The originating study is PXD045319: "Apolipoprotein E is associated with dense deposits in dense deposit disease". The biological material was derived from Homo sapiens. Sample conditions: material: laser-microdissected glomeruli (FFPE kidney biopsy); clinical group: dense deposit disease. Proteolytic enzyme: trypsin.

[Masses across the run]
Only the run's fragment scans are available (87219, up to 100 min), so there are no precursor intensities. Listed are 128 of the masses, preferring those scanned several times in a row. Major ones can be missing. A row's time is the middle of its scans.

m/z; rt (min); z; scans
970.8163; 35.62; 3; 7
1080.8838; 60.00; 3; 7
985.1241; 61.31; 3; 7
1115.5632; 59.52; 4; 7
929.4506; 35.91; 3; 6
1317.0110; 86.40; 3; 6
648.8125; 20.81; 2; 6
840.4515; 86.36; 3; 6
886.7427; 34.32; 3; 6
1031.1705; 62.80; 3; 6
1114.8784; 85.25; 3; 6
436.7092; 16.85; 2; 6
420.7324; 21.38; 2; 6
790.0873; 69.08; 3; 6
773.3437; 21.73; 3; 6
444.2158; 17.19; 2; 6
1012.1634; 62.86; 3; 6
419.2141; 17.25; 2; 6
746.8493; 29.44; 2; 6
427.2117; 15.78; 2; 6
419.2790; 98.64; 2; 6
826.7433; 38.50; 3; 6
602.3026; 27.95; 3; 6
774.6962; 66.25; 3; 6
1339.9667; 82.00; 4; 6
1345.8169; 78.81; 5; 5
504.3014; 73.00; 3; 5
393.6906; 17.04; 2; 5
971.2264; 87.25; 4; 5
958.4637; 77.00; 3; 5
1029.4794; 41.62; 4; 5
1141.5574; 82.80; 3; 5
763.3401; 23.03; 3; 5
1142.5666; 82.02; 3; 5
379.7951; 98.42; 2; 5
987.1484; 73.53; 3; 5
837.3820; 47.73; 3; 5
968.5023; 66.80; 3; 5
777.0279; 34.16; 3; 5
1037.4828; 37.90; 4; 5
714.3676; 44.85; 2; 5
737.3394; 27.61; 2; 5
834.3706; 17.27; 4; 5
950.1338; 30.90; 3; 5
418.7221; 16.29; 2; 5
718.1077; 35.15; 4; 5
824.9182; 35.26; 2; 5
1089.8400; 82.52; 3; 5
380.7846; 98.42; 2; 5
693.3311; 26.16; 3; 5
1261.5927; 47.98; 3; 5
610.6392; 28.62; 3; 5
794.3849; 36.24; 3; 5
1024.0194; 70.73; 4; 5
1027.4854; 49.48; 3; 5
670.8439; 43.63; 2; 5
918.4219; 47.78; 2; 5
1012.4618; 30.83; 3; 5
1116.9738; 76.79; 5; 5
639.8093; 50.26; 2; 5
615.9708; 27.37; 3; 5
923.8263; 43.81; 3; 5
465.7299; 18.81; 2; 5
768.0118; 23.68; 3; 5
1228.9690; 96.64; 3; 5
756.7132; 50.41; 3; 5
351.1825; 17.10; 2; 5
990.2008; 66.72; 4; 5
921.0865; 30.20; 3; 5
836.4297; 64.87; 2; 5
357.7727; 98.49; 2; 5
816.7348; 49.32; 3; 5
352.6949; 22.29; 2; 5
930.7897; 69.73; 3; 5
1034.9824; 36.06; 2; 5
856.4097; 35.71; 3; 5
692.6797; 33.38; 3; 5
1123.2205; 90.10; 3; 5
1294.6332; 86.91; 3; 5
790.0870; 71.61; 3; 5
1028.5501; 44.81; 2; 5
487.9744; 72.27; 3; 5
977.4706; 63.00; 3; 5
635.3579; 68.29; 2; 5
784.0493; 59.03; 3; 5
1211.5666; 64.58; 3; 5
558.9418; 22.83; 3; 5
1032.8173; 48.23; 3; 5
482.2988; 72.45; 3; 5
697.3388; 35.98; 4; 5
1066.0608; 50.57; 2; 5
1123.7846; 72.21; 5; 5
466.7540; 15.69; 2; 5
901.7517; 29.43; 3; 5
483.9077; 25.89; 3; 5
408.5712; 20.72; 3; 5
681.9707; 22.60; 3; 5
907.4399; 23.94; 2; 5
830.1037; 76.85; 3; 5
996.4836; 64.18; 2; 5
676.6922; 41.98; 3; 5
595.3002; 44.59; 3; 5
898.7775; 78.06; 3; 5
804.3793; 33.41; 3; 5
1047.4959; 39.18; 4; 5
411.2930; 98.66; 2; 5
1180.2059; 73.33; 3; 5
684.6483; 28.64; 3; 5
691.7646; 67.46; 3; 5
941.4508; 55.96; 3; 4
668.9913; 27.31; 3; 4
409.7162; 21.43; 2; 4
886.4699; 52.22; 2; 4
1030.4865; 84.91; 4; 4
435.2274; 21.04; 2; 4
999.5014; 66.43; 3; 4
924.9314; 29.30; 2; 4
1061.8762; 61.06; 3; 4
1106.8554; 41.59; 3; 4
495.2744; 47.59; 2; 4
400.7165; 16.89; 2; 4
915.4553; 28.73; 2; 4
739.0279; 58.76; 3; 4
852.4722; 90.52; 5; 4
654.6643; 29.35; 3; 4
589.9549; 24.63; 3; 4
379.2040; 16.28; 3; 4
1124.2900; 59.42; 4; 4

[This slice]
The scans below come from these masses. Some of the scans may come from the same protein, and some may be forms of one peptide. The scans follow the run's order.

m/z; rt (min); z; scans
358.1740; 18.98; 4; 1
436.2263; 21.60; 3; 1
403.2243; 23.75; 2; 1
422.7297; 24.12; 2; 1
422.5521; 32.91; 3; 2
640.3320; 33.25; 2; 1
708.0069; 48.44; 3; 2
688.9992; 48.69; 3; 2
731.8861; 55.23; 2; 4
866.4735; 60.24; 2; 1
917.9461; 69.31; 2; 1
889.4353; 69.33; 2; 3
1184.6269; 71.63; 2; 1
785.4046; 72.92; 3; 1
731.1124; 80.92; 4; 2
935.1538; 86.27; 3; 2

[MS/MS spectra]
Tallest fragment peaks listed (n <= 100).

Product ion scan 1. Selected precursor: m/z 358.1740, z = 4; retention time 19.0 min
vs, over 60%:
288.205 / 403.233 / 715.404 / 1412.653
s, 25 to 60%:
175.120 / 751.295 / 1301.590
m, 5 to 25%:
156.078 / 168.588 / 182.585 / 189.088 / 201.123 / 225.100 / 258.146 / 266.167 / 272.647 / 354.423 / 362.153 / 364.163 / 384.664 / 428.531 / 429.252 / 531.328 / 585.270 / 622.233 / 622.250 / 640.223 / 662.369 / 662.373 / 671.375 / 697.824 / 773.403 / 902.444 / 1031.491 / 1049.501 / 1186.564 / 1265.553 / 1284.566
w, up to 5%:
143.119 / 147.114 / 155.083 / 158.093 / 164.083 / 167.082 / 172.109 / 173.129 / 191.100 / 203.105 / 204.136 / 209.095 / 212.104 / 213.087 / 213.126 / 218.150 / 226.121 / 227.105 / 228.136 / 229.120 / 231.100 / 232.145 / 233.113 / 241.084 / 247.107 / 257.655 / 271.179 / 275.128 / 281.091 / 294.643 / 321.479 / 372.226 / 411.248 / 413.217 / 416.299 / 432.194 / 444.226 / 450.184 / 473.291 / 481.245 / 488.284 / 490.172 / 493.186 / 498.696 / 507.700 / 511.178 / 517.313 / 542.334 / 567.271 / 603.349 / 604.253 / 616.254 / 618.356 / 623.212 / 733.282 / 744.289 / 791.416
Ion assignments:
158.093: y1-NH3
175.120: y1
182.585: b3-NH3^2
191.100: b3^2
201.123: int(DL-CO)
226.121: b2-H2O
227.105: b2-NH3
229.120: int(DL)
247.107: b4-NH3^2
257.655: y4-NH3^2
266.167: y4^2
271.179: y2-NH3
288.205: y2
364.163: b3-NH3
384.664: b6^2
403.233: y3
450.184: b7^2
511.178: int(N(deam)HEE)
531.328: y4
585.270: y9-NH3^2
622.250: b5-NH3
662.369: y5
751.295: b6-NH3
773.403: y6-H2O
791.416: y6
902.444: y7-H2O
1031.491: y8-H2O
1049.501: y8
1186.564: y9
1284.566: y10-NH3
1301.590: y10
Putative peptide: KN(deam)HEEEMKDLR (confidence 95%)
Protein: Keratin, type I cytoskeletal 10 (KRT10, P13645) (or a close relative), a common contaminant

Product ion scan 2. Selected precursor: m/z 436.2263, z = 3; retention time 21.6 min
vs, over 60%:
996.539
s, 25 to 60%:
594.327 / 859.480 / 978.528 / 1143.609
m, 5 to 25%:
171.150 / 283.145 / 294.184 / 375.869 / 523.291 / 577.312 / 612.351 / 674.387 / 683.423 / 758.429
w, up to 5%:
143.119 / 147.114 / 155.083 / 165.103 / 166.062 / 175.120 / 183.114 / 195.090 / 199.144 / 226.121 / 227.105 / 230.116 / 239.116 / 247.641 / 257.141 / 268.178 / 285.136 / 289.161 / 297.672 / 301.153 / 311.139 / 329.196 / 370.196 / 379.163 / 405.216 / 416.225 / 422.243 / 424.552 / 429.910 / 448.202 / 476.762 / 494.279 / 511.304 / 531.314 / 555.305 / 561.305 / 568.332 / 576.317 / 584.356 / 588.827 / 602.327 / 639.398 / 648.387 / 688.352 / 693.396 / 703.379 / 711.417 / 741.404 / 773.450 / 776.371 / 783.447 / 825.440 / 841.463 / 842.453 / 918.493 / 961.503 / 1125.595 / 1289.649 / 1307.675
Ion assignments:
155.083: int(PG)
165.103: y3^2
175.120: y1
239.116: int(HT)
257.141: int(FH-CO)
283.145: a2
285.136: int(FH)
311.139: b2
329.196: y3
448.202: b3
555.305: y5-NH3
741.404: y7-NH3
758.429: y7
841.463: y8-H2O
842.453: y8-NH3
859.480: y8
978.528: y9-H2O
996.539: y9
1125.595: y10-H2O
1143.609: y10
Putative peptide: YFHTSVSRPGR (confidence 99%)
Protein: HLA class I histocompatibility antigen, alpha chain E (HLA-E, P13747)
Likely co-fragmented peptide: KRPETVATQFK/3 at m/z 435.58, with y1 147.114, y2 294.184, y3 422.243, b4 511.304, y4 523.291, y5 594.327, b5 612.351, y6 693.396, b6 711.417

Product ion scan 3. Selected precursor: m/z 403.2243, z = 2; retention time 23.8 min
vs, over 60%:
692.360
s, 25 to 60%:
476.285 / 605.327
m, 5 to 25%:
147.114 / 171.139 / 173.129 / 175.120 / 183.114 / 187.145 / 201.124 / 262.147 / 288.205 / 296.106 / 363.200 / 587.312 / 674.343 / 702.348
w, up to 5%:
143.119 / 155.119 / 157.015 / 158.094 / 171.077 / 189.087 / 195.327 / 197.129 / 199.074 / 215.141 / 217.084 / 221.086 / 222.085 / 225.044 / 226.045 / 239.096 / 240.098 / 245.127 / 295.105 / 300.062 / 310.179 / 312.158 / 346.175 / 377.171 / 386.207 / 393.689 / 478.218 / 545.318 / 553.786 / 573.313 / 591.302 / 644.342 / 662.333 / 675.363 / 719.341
Ion assignments:
158.094: y1-NH3
171.077: int(TS-H2O)
173.129: a2
175.120: y1
183.114: b2-H2O
187.145: int(LT-CO)
189.087: int(TS)
197.129: int(LT-H2O)
201.124: b2
215.141: int(LT)
217.084: int(SE)
245.127: y2-NH3
312.158: b3-H2O
346.175: y3-NH3
363.200: y3
476.285: y4
587.312: y5-H2O
605.327: y5
674.343: y6-H2O
692.360: y6
Putative peptide: LSELTSR (confidence 99%)
Protein: LIM and senescent cell antigen-like-containing domain protein 2 (LIMS2, Q7Z4I7)

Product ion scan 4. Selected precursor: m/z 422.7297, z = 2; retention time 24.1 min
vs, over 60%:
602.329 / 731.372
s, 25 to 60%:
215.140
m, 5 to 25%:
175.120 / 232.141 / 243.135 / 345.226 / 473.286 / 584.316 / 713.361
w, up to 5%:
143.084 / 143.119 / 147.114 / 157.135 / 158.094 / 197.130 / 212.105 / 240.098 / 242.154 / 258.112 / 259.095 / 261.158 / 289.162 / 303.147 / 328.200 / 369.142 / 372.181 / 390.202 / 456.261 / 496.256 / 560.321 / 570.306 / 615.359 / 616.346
Ion assignments:
158.094: y1-NH3
175.120: y1
215.140: a2
232.141: y2
240.098: int(EQ-H2O)
243.135: b2
258.112: int(EQ)
259.095: int(EE)
328.200: y3-NH3
345.226: y3
372.181: b3
456.261: y4-NH3
473.286: y4
584.316: y5-H2O
602.329: y5
713.361: y6-H2O
731.372: y6
Putative peptide: LEEQLGR (confidence 99%)
Protein: Coronin-1B (CORO1B, Q9BR76)

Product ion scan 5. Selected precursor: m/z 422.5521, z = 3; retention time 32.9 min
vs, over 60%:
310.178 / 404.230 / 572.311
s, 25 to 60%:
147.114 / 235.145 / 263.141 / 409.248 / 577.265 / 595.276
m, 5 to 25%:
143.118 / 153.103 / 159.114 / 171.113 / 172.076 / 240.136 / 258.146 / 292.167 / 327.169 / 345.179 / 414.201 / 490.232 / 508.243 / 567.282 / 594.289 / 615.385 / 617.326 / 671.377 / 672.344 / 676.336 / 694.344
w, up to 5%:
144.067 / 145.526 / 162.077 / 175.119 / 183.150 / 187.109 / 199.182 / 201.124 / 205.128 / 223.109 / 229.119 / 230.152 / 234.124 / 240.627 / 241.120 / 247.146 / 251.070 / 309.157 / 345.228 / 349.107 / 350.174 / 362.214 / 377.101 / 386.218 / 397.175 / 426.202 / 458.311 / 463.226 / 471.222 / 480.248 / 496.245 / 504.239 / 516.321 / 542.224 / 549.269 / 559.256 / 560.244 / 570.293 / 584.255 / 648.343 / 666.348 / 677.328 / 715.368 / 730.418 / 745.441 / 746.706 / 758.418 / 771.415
Ion assignments:
147.114: y1
159.114: int(SV-CO)
187.109: int(SV)
205.128: y3^2
230.152: a2
235.145: int(VY-CO)
240.136: b2-H2O
241.120: b2-NH3
258.146: b2
263.141: int(VY)
292.167: y2-H2O
310.178: y2
327.169: b3-H2O
345.179: b3
350.174: int(YSV)
409.248: y3
426.202: int(YVY)
480.248: a4
490.232: b4-H2O
496.245: y8-NH3^2
508.243: b4
567.282: a5
572.311: y4
577.265: b5-H2O
595.276: b5
666.348: a6
671.377: y5
676.336: b6-H2O
694.344: b6
758.418: y6
Putative peptide: KESYSVYVYK (confidence 99%)
Protein: Histone H2B type 1-D (H2BC5, P58876) (or a close relative)

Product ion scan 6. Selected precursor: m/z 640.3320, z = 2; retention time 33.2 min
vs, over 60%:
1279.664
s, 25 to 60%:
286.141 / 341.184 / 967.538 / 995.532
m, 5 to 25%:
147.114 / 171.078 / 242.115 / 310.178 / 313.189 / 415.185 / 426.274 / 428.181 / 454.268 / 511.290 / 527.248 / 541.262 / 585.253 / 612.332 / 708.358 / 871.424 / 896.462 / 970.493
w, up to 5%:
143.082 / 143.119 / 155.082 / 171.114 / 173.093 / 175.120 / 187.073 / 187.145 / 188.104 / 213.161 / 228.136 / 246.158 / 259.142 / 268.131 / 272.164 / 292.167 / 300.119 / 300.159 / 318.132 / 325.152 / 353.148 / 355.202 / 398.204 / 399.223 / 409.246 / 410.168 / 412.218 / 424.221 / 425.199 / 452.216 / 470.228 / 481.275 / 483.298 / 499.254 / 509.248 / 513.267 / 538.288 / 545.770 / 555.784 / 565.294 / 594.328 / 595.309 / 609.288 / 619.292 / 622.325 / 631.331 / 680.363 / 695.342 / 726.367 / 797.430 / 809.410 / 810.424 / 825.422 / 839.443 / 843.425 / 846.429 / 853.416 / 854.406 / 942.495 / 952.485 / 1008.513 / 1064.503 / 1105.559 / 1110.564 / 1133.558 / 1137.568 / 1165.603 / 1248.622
Against scan 5, the neutral mass is about 14.01 Da heavier. Shared peaks include that scan's y1, y2 and y3. Shifted by that mass: that scan's b2 to 272.164, b5 to 609.288, b6 to 708.358.
Ion assignments:
147.114: y1
272.164: b2
292.167: y2-H2O
310.178: y2
341.184: b3-H2O
409.246: y3
609.288: b5
631.331: precursor-H2O^2
680.363: a6
708.358: b6
843.425: a7
853.416: b7-H2O
854.406: b7-NH3
871.424: b7
942.495: a8
952.485: b8-H2O
970.493: b8
1008.513: y8
1105.559: a9
1133.558: b9
1137.568: y9
1279.664: precursor
Putative peptide: K(me)ESYSVYVYK (confidence 90%)
Protein: Histone H2B type 1-D (H2BC5, P58876) (or a close relative)

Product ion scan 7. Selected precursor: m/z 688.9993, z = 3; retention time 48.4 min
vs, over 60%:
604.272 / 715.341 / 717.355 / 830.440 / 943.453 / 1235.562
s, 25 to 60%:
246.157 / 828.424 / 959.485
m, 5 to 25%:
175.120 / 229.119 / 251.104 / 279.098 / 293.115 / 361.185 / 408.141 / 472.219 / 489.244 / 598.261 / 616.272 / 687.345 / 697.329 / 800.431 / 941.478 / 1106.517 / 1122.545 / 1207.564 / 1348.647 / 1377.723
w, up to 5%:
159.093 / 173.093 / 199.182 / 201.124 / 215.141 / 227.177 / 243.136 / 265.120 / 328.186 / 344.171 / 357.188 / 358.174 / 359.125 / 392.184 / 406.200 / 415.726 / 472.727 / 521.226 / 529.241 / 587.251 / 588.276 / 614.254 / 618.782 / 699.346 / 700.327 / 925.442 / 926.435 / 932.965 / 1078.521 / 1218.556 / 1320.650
Ion assignments:
175.120: y1
199.182: int(LI-CO)
201.124: int(ID-CO)
215.141: int(EL-CO)
227.177: int(LI)
229.119: int(ID)
243.136: int(EL)
246.157: y2
251.104: int(DY-CO)
265.120: b5^2
279.098: int(DY)
293.115: int(YE)
328.186: int(VID)
357.188: b3
358.174: b7^2
361.185: y3
392.184: int(IDY)
406.200: b8-NH3^2
408.141: int(DYE)
415.726: y7^2
472.219: b4
489.244: y4
521.226: int(IDYE)
529.241: b5
587.251: y5-NH3
588.276: a6
598.261: b6-H2O
604.272: y5
616.272: b6
687.345: a7
697.329: b7-H2O
699.346: y6-H2O
700.327: y6-NH3
715.341: b7
717.355: y6
800.431: a8
828.424: b8
830.440: y7
925.442: b9-H2O
941.478: y8-H2O
943.453: b9
959.485: y8
1078.521: a10
1106.517: b10
1122.545: y9
1207.564: a11
1235.562: b11
1320.650: a12
1348.647: b12
Putative peptide: RAEDGSVIDYELIDQDAR (confidence 99%)
Protein: Annexin A2 (ANXA2, P07355)

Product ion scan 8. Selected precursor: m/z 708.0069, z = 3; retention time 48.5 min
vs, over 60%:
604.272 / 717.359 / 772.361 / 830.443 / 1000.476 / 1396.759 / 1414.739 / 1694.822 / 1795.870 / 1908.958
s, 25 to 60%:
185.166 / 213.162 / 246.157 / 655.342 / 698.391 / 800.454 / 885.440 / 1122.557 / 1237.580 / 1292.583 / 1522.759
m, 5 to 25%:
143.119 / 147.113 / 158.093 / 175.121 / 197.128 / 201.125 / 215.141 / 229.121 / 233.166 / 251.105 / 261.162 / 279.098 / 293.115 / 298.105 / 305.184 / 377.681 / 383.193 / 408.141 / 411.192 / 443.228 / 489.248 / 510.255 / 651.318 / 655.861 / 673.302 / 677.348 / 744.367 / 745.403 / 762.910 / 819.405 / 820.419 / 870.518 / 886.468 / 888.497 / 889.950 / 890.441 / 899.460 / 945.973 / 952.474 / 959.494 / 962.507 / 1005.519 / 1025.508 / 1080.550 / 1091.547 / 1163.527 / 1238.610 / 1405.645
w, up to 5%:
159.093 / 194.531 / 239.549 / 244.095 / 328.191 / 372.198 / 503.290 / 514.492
Ion assignments:
158.093: y1-NH3
175.121: y1
246.157: y2
328.191: int(VID)
377.681: b7-H2O^2
408.141: int(DYE)
443.228: b8^2
489.248: y4
604.272: y5
673.302: b6
717.359: y6
744.367: a7
772.361: b7
830.443: y7
885.440: b8
959.494: y8
1000.476: b9
1122.557: y9
1163.527: b10
1237.580: y10
1292.583: b11
1405.645: b12
Putative peptide: (cam)-RAEDGSVIDYELIDQDAR (confidence 35%); else RAE(cam)DGSVIDYELIDQDAR (confidence 10%); else RAED(cam)GSVIDYELIDQDAR (confidence 5%)
The doubt is over which residue is modified.
Protein: Annexin A2 (ANXA2, P07355), if the peptide is right

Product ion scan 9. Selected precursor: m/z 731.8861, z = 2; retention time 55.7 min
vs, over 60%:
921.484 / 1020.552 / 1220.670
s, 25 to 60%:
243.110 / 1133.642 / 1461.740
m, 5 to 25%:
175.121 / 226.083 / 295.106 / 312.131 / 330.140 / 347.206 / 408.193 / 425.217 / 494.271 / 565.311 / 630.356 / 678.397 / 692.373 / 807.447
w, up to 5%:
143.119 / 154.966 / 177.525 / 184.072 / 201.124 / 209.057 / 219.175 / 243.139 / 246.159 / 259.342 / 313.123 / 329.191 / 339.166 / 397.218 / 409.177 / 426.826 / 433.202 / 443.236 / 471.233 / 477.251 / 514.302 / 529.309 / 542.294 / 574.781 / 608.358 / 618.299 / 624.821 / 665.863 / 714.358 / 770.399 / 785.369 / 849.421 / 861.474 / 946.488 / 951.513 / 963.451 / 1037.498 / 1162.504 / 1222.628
Ion assignments:
175.121: y1
201.124: int(SL)
226.083: b2-NH3
243.110: b2
246.159: y2
312.131: b3-H2O
329.191: y3-H2O
330.140: b3
347.206: y3
425.217: b4-H2O
443.236: b4
477.251: y4-NH3
494.271: y4
514.302: a5
542.294: b5
565.311: y5
665.863: y12-H2O^2
678.397: y6
785.369: b7
807.447: y7
921.484: y8
951.513: b9-H2O
1020.552: y9
1133.642: y10
1220.670: y11
Putative peptide: NQSLVNELAFTAR (confidence 99%)
Protein: Delta(3,5)-Delta(2,4)-dienoyl-CoA isomerase, mitochondrial (ECH1, Q13011)

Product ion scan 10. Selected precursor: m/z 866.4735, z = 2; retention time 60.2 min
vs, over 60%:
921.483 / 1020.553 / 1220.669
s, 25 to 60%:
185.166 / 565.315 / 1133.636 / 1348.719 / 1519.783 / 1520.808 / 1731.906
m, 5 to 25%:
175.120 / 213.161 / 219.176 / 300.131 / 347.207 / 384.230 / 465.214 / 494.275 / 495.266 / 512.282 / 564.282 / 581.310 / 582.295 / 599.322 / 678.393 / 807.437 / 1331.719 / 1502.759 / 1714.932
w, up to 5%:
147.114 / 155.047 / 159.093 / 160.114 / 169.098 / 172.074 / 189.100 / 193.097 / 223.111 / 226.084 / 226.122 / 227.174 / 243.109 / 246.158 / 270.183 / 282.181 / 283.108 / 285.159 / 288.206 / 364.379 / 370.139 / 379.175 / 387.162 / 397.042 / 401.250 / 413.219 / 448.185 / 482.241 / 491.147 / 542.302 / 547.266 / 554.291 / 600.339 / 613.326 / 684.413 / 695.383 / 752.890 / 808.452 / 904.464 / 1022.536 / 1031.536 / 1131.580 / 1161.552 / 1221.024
Against scan 9, the neutral mass is about 269.17 Da heavier. Recurring here: that scan's y4, y5, y6, y7, y8, y9, y10 and y11. Moved by the same mass: scan 9's b2 to 512.282 (b5 here), b3 to 599.322 (b6 here).
Ion assignments:
172.074: int(GN)
175.120: y1
185.166: a2
213.161: b2
243.109: int(NQ)
246.158: y2
270.183: b3
285.159: int(IGN)
300.131: int(GNQ)
347.207: y3
384.230: b4
387.162: int(GNQS)
413.219: int(IGNQ)
494.275: y4
495.266: b5-NH3
512.282: b5
565.315: y5
581.310: b6-H2O
582.295: b6-NH3
599.322: b6
678.393: y6
695.383: b7-NH3
807.437: y7
904.464: y8-NH3
921.483: y8
1020.553: y9
1133.636: y10
1220.669: y11
1331.719: y12-NH3
1348.719: y12
1502.759: y14-NH3
1519.783: y14
Putative peptide: VIGNQSLVNELAFTAR (confidence 99%)
Protein: Delta(3,5)-Delta(2,4)-dienoyl-CoA isomerase, mitochondrial (ECH1, Q13011)

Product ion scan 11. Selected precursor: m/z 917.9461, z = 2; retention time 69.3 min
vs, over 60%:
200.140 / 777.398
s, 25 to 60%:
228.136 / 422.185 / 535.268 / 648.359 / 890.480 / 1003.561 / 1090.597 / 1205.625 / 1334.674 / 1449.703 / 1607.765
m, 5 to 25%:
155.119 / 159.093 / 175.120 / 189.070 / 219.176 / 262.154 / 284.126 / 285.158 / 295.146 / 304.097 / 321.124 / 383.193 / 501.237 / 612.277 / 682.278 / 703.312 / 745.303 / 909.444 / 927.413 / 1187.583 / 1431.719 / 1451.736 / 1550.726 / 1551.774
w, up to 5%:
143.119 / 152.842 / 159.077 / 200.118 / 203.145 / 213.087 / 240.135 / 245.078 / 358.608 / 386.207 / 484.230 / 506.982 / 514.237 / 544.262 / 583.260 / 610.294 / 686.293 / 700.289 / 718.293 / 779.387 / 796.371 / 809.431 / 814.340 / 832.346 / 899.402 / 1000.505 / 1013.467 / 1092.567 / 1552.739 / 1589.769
Ion assignments:
159.077: int(GT)
175.120: y1
200.140: a2
228.136: b2
245.078: int(DE)
262.154: y2
285.158: b3
386.207: b4
422.185: y3
501.237: b5
535.268: y4
612.277: b6-H2O
648.359: y5
745.303: b7
777.398: y6
814.340: b8-H2O
832.346: b8
890.480: y7
909.444: precursor-NH3^2
927.413: b9-H2O
1003.561: y8
1090.597: y9
1205.625: y10
1334.674: y11
1449.703: y12
1550.726: y13
1589.769: y14-H2O
1607.765: y14
Putative peptide: (cam)-GLGTDEDSLIEIIC(cam)SR (confidence 60%)
Protein: Annexin A2 (ANXA2, P07355) (or a close relative), if the peptide is right

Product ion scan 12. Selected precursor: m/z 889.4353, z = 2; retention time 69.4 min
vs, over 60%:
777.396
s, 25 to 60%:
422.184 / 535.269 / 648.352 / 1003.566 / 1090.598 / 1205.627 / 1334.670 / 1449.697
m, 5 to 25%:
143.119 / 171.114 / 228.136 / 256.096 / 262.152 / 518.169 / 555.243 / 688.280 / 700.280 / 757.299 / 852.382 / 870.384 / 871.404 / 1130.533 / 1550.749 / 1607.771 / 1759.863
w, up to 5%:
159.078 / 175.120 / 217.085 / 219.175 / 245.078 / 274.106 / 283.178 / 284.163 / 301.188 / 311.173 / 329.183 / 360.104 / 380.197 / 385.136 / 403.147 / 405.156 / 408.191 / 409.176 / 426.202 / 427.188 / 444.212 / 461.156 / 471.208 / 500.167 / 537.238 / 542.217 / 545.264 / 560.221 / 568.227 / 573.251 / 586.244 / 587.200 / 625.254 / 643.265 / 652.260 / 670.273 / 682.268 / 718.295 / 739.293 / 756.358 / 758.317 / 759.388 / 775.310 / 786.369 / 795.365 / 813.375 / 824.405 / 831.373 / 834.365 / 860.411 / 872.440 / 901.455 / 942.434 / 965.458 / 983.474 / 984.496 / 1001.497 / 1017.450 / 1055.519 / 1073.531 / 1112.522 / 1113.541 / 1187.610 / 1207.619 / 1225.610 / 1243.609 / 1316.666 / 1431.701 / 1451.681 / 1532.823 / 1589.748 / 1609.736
Ion assignments:
143.119: a2
159.078: int(GT)
171.114: b2
175.120: y1
217.085: int(TD)
228.136: b3
245.078: int(DE)
256.096: int(GTD-H2O)
262.152: y2
274.106: int(GTD)
301.188: a4
311.173: b4-H2O
329.183: b4
360.104: int(DED)
403.147: int(GTDE)
405.156: y3-NH3
422.184: y3
426.202: b5-H2O
444.212: b5
461.156: int(TDED)
535.269: y4
555.243: b6-H2O
573.251: b6
648.352: y5
670.273: b7-H2O
688.280: b7
757.299: b8-H2O
759.388: y6-H2O
775.310: b8
777.396: y6
870.384: b9-H2O
983.474: b10-H2O
1003.566: y8
1090.598: y9
1112.522: b11-H2O
1130.533: b11
1187.610: y10-H2O
1205.627: y10
1225.610: b12-H2O
1243.609: b12
1316.666: y11-H2O
1334.670: y11
1449.697: y12
1550.749: y13
1589.748: y14-H2O
1607.771: y14
Putative peptide: GLGTDEDSLIEIIC(cam)SR (confidence 99%)
Protein: Annexin A2 (ANXA2, P07355) (or a close relative)

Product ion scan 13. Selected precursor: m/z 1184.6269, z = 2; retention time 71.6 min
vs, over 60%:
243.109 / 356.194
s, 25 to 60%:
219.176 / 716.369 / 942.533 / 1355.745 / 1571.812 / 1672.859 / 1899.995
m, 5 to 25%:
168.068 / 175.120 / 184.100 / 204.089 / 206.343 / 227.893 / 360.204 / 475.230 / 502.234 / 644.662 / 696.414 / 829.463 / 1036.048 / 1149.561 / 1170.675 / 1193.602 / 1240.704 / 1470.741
Ion assignments:
175.120: y1
243.109: b2
356.194: b3
360.204: y3
475.230: y4
696.414: b6
716.369: y6
829.463: y7
942.533: y8
1240.704: y11
1355.745: y12
1470.741: y13
1571.812: y14
1672.859: y15
1899.995: y17
Putative peptide: NQILNLTTDN(deam)ANILLQIDNAR (confidence 98%)
Protein: Keratin, type I cytoskeletal 10 (KRT10, P13645) (or a close relative), a common contaminant

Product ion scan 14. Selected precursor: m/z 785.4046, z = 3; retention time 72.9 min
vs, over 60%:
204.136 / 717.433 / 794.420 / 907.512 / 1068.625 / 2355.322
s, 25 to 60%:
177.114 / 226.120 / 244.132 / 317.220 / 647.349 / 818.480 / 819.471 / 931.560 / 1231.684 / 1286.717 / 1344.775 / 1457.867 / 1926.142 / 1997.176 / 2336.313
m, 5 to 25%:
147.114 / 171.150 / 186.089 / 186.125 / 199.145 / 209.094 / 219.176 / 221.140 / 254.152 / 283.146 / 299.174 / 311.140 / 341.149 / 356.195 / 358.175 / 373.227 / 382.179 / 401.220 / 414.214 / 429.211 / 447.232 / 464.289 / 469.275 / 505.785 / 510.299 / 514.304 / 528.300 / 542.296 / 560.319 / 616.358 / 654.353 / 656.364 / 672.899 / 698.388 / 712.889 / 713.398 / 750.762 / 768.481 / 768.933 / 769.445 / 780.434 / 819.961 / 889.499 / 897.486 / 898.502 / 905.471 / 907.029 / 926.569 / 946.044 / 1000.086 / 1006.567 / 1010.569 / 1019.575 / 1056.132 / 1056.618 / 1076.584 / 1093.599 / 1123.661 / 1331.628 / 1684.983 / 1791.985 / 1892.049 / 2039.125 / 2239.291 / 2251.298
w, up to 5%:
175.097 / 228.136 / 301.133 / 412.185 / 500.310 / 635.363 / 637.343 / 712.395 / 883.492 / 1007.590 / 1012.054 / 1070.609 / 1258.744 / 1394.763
Ion assignments:
171.150: a2
199.145: b2
447.232: y4
500.310: a5
510.299: b5-H2O
528.300: b5
542.296: y5-H2O
560.319: y5
647.349: y6
656.364: b7
794.420: y7
889.499: y8-H2O
907.512: y8
1006.567: y9
1076.584: y10-NH3
1093.599: y10
1331.628: b14-NH3
Putative peptide: VVDTLGAGDTFNASVIFSLSQGR (confidence 90%)
Protein: Ketohexokinase (KHK, P50053)
Likely co-fragmented peptide: DKNALQNIILYHLTPGVFIGK/3 at m/z 785.45, with y1 147.114, y2 204.136, b2 244.132, y3 317.220, b3 358.175, b4 429.211, y4 464.289, y7 717.433, y8 818.480, b8 897.486, y9 931.560, b9 1010.569, y10 1068.625, y11 1231.684, b11 1286.717, y12 1344.775, y15 1684.983, b16 1791.985, y18 1997.176, y20 2239.291

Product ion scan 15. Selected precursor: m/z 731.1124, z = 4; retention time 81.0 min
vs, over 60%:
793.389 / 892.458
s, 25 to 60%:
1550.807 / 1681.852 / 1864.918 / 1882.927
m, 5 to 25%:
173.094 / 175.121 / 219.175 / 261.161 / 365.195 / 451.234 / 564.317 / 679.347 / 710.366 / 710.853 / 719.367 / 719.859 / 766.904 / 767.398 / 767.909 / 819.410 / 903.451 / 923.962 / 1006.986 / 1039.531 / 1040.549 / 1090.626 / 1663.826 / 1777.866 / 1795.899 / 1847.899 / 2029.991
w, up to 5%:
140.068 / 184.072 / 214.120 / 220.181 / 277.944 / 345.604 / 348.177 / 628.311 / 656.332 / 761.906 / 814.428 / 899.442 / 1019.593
Ion assignments: nothing assigned
Putative peptide: unassigned

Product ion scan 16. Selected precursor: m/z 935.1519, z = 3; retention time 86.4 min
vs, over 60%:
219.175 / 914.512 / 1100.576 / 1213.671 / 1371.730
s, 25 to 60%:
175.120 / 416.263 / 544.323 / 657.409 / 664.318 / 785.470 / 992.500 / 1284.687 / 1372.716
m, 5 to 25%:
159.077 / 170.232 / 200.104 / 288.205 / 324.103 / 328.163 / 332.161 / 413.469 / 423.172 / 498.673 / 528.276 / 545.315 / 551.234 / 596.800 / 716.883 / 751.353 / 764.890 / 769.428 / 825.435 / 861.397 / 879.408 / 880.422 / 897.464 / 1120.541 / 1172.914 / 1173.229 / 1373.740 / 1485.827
Ion assignments:
159.077: int(SA)
175.120: y1
200.104: int(QA)
288.205: y2
324.103: b2
328.163: int(QAQ)
416.263: y3
423.172: b3
544.323: y4
551.234: b4
657.409: y5
664.318: b5
751.353: b6
785.470: y6
861.397: b7-H2O
879.408: b7
914.512: y7
992.500: b8
1100.576: y8
1213.671: y9
1284.687: y10
1371.730: y11
Putative peptide: YC(cam)VQLSQIQAQISALE(cam)EQLQQIR (confidence 90%)
Protein: Keratin, type I cytoskeletal 10 (KRT10, P13645) (or a close relative), a common contaminant

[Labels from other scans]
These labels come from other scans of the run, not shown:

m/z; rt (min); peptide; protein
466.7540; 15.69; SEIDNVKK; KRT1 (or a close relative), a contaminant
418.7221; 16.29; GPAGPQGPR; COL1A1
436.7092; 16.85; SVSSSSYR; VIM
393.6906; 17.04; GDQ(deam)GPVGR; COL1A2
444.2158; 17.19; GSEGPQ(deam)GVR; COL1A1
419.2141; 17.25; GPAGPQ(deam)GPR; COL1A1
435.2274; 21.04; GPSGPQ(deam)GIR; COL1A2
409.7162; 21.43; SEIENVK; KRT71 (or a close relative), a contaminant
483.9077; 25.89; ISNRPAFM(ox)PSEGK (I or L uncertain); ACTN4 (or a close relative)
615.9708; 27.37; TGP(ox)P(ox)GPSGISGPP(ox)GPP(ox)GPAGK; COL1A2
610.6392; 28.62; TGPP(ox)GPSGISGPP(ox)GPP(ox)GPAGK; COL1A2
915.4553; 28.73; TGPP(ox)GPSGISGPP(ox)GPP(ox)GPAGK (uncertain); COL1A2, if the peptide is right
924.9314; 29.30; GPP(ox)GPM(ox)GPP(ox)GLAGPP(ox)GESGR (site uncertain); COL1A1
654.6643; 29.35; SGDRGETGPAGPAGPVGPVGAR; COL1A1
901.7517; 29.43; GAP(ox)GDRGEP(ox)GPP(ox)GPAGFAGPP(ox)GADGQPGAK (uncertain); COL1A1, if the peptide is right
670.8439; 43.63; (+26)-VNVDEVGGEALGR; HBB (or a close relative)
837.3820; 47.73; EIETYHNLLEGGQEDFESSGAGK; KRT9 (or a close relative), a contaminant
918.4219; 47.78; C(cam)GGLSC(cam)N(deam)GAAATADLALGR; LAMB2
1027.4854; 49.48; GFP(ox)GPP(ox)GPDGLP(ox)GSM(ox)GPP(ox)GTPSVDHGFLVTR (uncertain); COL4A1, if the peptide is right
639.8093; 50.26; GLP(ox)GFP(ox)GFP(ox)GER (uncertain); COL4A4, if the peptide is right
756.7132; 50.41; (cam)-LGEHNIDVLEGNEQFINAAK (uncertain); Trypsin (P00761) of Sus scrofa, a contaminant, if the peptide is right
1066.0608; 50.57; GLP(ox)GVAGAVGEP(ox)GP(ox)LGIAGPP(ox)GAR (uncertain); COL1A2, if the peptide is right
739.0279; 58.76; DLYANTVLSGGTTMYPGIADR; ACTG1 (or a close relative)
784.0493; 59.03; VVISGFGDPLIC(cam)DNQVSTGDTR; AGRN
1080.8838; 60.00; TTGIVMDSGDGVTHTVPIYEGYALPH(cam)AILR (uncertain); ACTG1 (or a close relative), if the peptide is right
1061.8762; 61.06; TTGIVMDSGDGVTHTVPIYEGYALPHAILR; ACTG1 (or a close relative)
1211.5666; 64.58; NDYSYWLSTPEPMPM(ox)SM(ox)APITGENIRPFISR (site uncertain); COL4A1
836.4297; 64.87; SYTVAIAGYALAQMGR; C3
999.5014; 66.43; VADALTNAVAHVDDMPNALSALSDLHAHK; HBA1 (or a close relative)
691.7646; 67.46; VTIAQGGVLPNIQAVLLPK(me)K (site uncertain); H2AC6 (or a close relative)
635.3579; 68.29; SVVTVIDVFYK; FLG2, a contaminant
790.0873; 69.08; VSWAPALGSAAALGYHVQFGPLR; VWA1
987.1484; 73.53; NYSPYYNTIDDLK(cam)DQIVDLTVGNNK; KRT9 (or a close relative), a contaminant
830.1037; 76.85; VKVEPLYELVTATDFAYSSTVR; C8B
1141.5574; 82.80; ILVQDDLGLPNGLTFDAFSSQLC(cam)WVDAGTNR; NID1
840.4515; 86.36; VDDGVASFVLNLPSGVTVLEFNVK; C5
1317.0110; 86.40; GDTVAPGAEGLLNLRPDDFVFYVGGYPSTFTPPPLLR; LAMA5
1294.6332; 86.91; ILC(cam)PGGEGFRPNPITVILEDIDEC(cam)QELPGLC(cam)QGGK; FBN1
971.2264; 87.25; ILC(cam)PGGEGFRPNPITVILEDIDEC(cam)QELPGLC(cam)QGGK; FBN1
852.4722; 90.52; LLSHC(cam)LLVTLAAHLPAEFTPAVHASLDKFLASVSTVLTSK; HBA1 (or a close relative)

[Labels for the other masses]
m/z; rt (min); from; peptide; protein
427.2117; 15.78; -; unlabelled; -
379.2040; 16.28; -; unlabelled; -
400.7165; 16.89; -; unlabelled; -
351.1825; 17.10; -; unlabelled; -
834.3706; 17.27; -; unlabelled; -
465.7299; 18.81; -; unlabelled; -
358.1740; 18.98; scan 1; KN(deam)HEEEMKDLR; KRT10 (or a close relative), a contaminant
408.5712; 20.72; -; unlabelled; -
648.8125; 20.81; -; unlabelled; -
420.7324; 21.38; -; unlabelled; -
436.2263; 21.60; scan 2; YFHTSVSRPGR; HLA-E
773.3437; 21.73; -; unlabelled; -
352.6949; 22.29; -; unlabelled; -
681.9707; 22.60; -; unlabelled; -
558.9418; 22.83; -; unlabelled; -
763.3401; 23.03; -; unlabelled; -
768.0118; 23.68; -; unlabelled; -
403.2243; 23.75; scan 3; LSELTSR; LIMS2
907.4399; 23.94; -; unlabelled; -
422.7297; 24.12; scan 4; LEEQLGR; CORO1B
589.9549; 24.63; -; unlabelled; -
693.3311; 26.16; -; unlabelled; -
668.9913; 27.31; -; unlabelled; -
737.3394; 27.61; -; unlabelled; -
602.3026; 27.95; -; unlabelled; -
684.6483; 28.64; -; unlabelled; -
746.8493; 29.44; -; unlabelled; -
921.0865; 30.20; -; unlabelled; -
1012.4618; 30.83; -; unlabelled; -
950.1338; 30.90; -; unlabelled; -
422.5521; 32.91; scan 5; KESYSVYVYK; H2BC5 (or a close relative)
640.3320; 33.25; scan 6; K(me)ESYSVYVYK; H2BC5 (or a close relative)
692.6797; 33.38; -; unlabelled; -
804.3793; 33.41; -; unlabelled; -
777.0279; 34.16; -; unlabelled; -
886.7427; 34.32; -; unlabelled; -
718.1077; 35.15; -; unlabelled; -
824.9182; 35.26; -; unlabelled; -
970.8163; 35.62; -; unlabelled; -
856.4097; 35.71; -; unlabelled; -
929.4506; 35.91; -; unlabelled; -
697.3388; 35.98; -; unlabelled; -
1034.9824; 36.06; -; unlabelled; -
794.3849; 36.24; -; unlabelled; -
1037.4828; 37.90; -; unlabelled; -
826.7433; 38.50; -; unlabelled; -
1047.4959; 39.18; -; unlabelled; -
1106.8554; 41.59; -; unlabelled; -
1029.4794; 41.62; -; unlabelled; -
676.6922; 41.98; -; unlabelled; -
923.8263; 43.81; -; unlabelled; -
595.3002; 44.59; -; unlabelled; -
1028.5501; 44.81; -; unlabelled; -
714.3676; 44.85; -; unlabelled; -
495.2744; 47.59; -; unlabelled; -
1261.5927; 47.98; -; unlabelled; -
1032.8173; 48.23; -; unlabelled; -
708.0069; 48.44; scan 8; (cam)-RAEDGSVIDYELIDQDAR (only a guess); ANXA2, if the peptide is right
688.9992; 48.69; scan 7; RAEDGSVIDYELIDQDAR; ANXA2
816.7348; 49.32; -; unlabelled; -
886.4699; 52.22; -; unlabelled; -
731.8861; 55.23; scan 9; NQSLVNELAFTAR; ECH1
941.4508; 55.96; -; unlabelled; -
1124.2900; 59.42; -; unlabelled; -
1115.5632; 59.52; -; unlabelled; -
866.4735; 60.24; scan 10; VIGNQSLVNELAFTAR; ECH1
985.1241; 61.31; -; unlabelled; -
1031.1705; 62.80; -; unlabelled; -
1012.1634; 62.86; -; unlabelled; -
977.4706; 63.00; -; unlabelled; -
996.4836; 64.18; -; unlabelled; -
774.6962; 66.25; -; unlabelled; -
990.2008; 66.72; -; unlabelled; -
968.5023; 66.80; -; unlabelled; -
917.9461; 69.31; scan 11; (cam)-GLGTDEDSLIEIIC(cam)SR (uncertain); ANXA2 (or a close relative), if the peptide is right
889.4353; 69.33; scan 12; GLGTDEDSLIEIIC(cam)SR; ANXA2 (or a close relative)
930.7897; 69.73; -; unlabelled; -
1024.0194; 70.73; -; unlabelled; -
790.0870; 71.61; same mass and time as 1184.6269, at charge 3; NQILNLTTDN(deam)ANILLQIDNAR; KRT10 (or a close relative), a contaminant
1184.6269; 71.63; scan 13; NQILNLTTDN(deam)ANILLQIDNAR; KRT10 (or a close relative), a contaminant
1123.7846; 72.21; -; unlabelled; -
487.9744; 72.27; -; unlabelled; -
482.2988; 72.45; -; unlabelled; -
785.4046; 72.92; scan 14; VVDTLGAGDTFNASVIFSLSQGR; KHK
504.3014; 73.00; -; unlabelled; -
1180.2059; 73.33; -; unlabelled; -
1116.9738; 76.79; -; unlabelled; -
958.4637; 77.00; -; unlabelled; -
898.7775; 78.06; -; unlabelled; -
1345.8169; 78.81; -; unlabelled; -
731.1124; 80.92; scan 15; unlabelled; -
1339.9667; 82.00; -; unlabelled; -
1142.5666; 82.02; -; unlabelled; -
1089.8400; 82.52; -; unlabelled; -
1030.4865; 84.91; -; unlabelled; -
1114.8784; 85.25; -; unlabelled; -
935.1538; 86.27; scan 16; YC(cam)VQLSQIQAQISALE(cam)EQLQQIR; KRT10 (or a close relative), a contaminant
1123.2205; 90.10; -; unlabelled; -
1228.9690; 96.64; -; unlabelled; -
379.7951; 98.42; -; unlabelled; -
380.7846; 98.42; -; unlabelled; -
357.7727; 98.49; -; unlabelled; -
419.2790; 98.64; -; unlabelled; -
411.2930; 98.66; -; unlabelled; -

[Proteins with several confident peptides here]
- Scans 1, 13 and 16: 3 peptides of Keratin, type I cytoskeletal 10 (KRT10, P13645), a common contaminant. These scans cover residues 208-228, 285-295 and 400-422 of its 584 residues.
- Scans 7 and 12: 2 peptides of Annexin A2 (ANXA2, P07355). These scans cover residues 120-135 and 179-196 of its 339 residues. 1 of the peptides could also come from a close relative. Scans 8 and 11 may belong here too.
- Scans 9 and 10: 2 peptides of Delta(3,5)-Delta(2,4)-dienoyl-CoA isomerase, mitochondrial (ECH1, Q13011). These scans cover residues 215-230 of its 328 residues.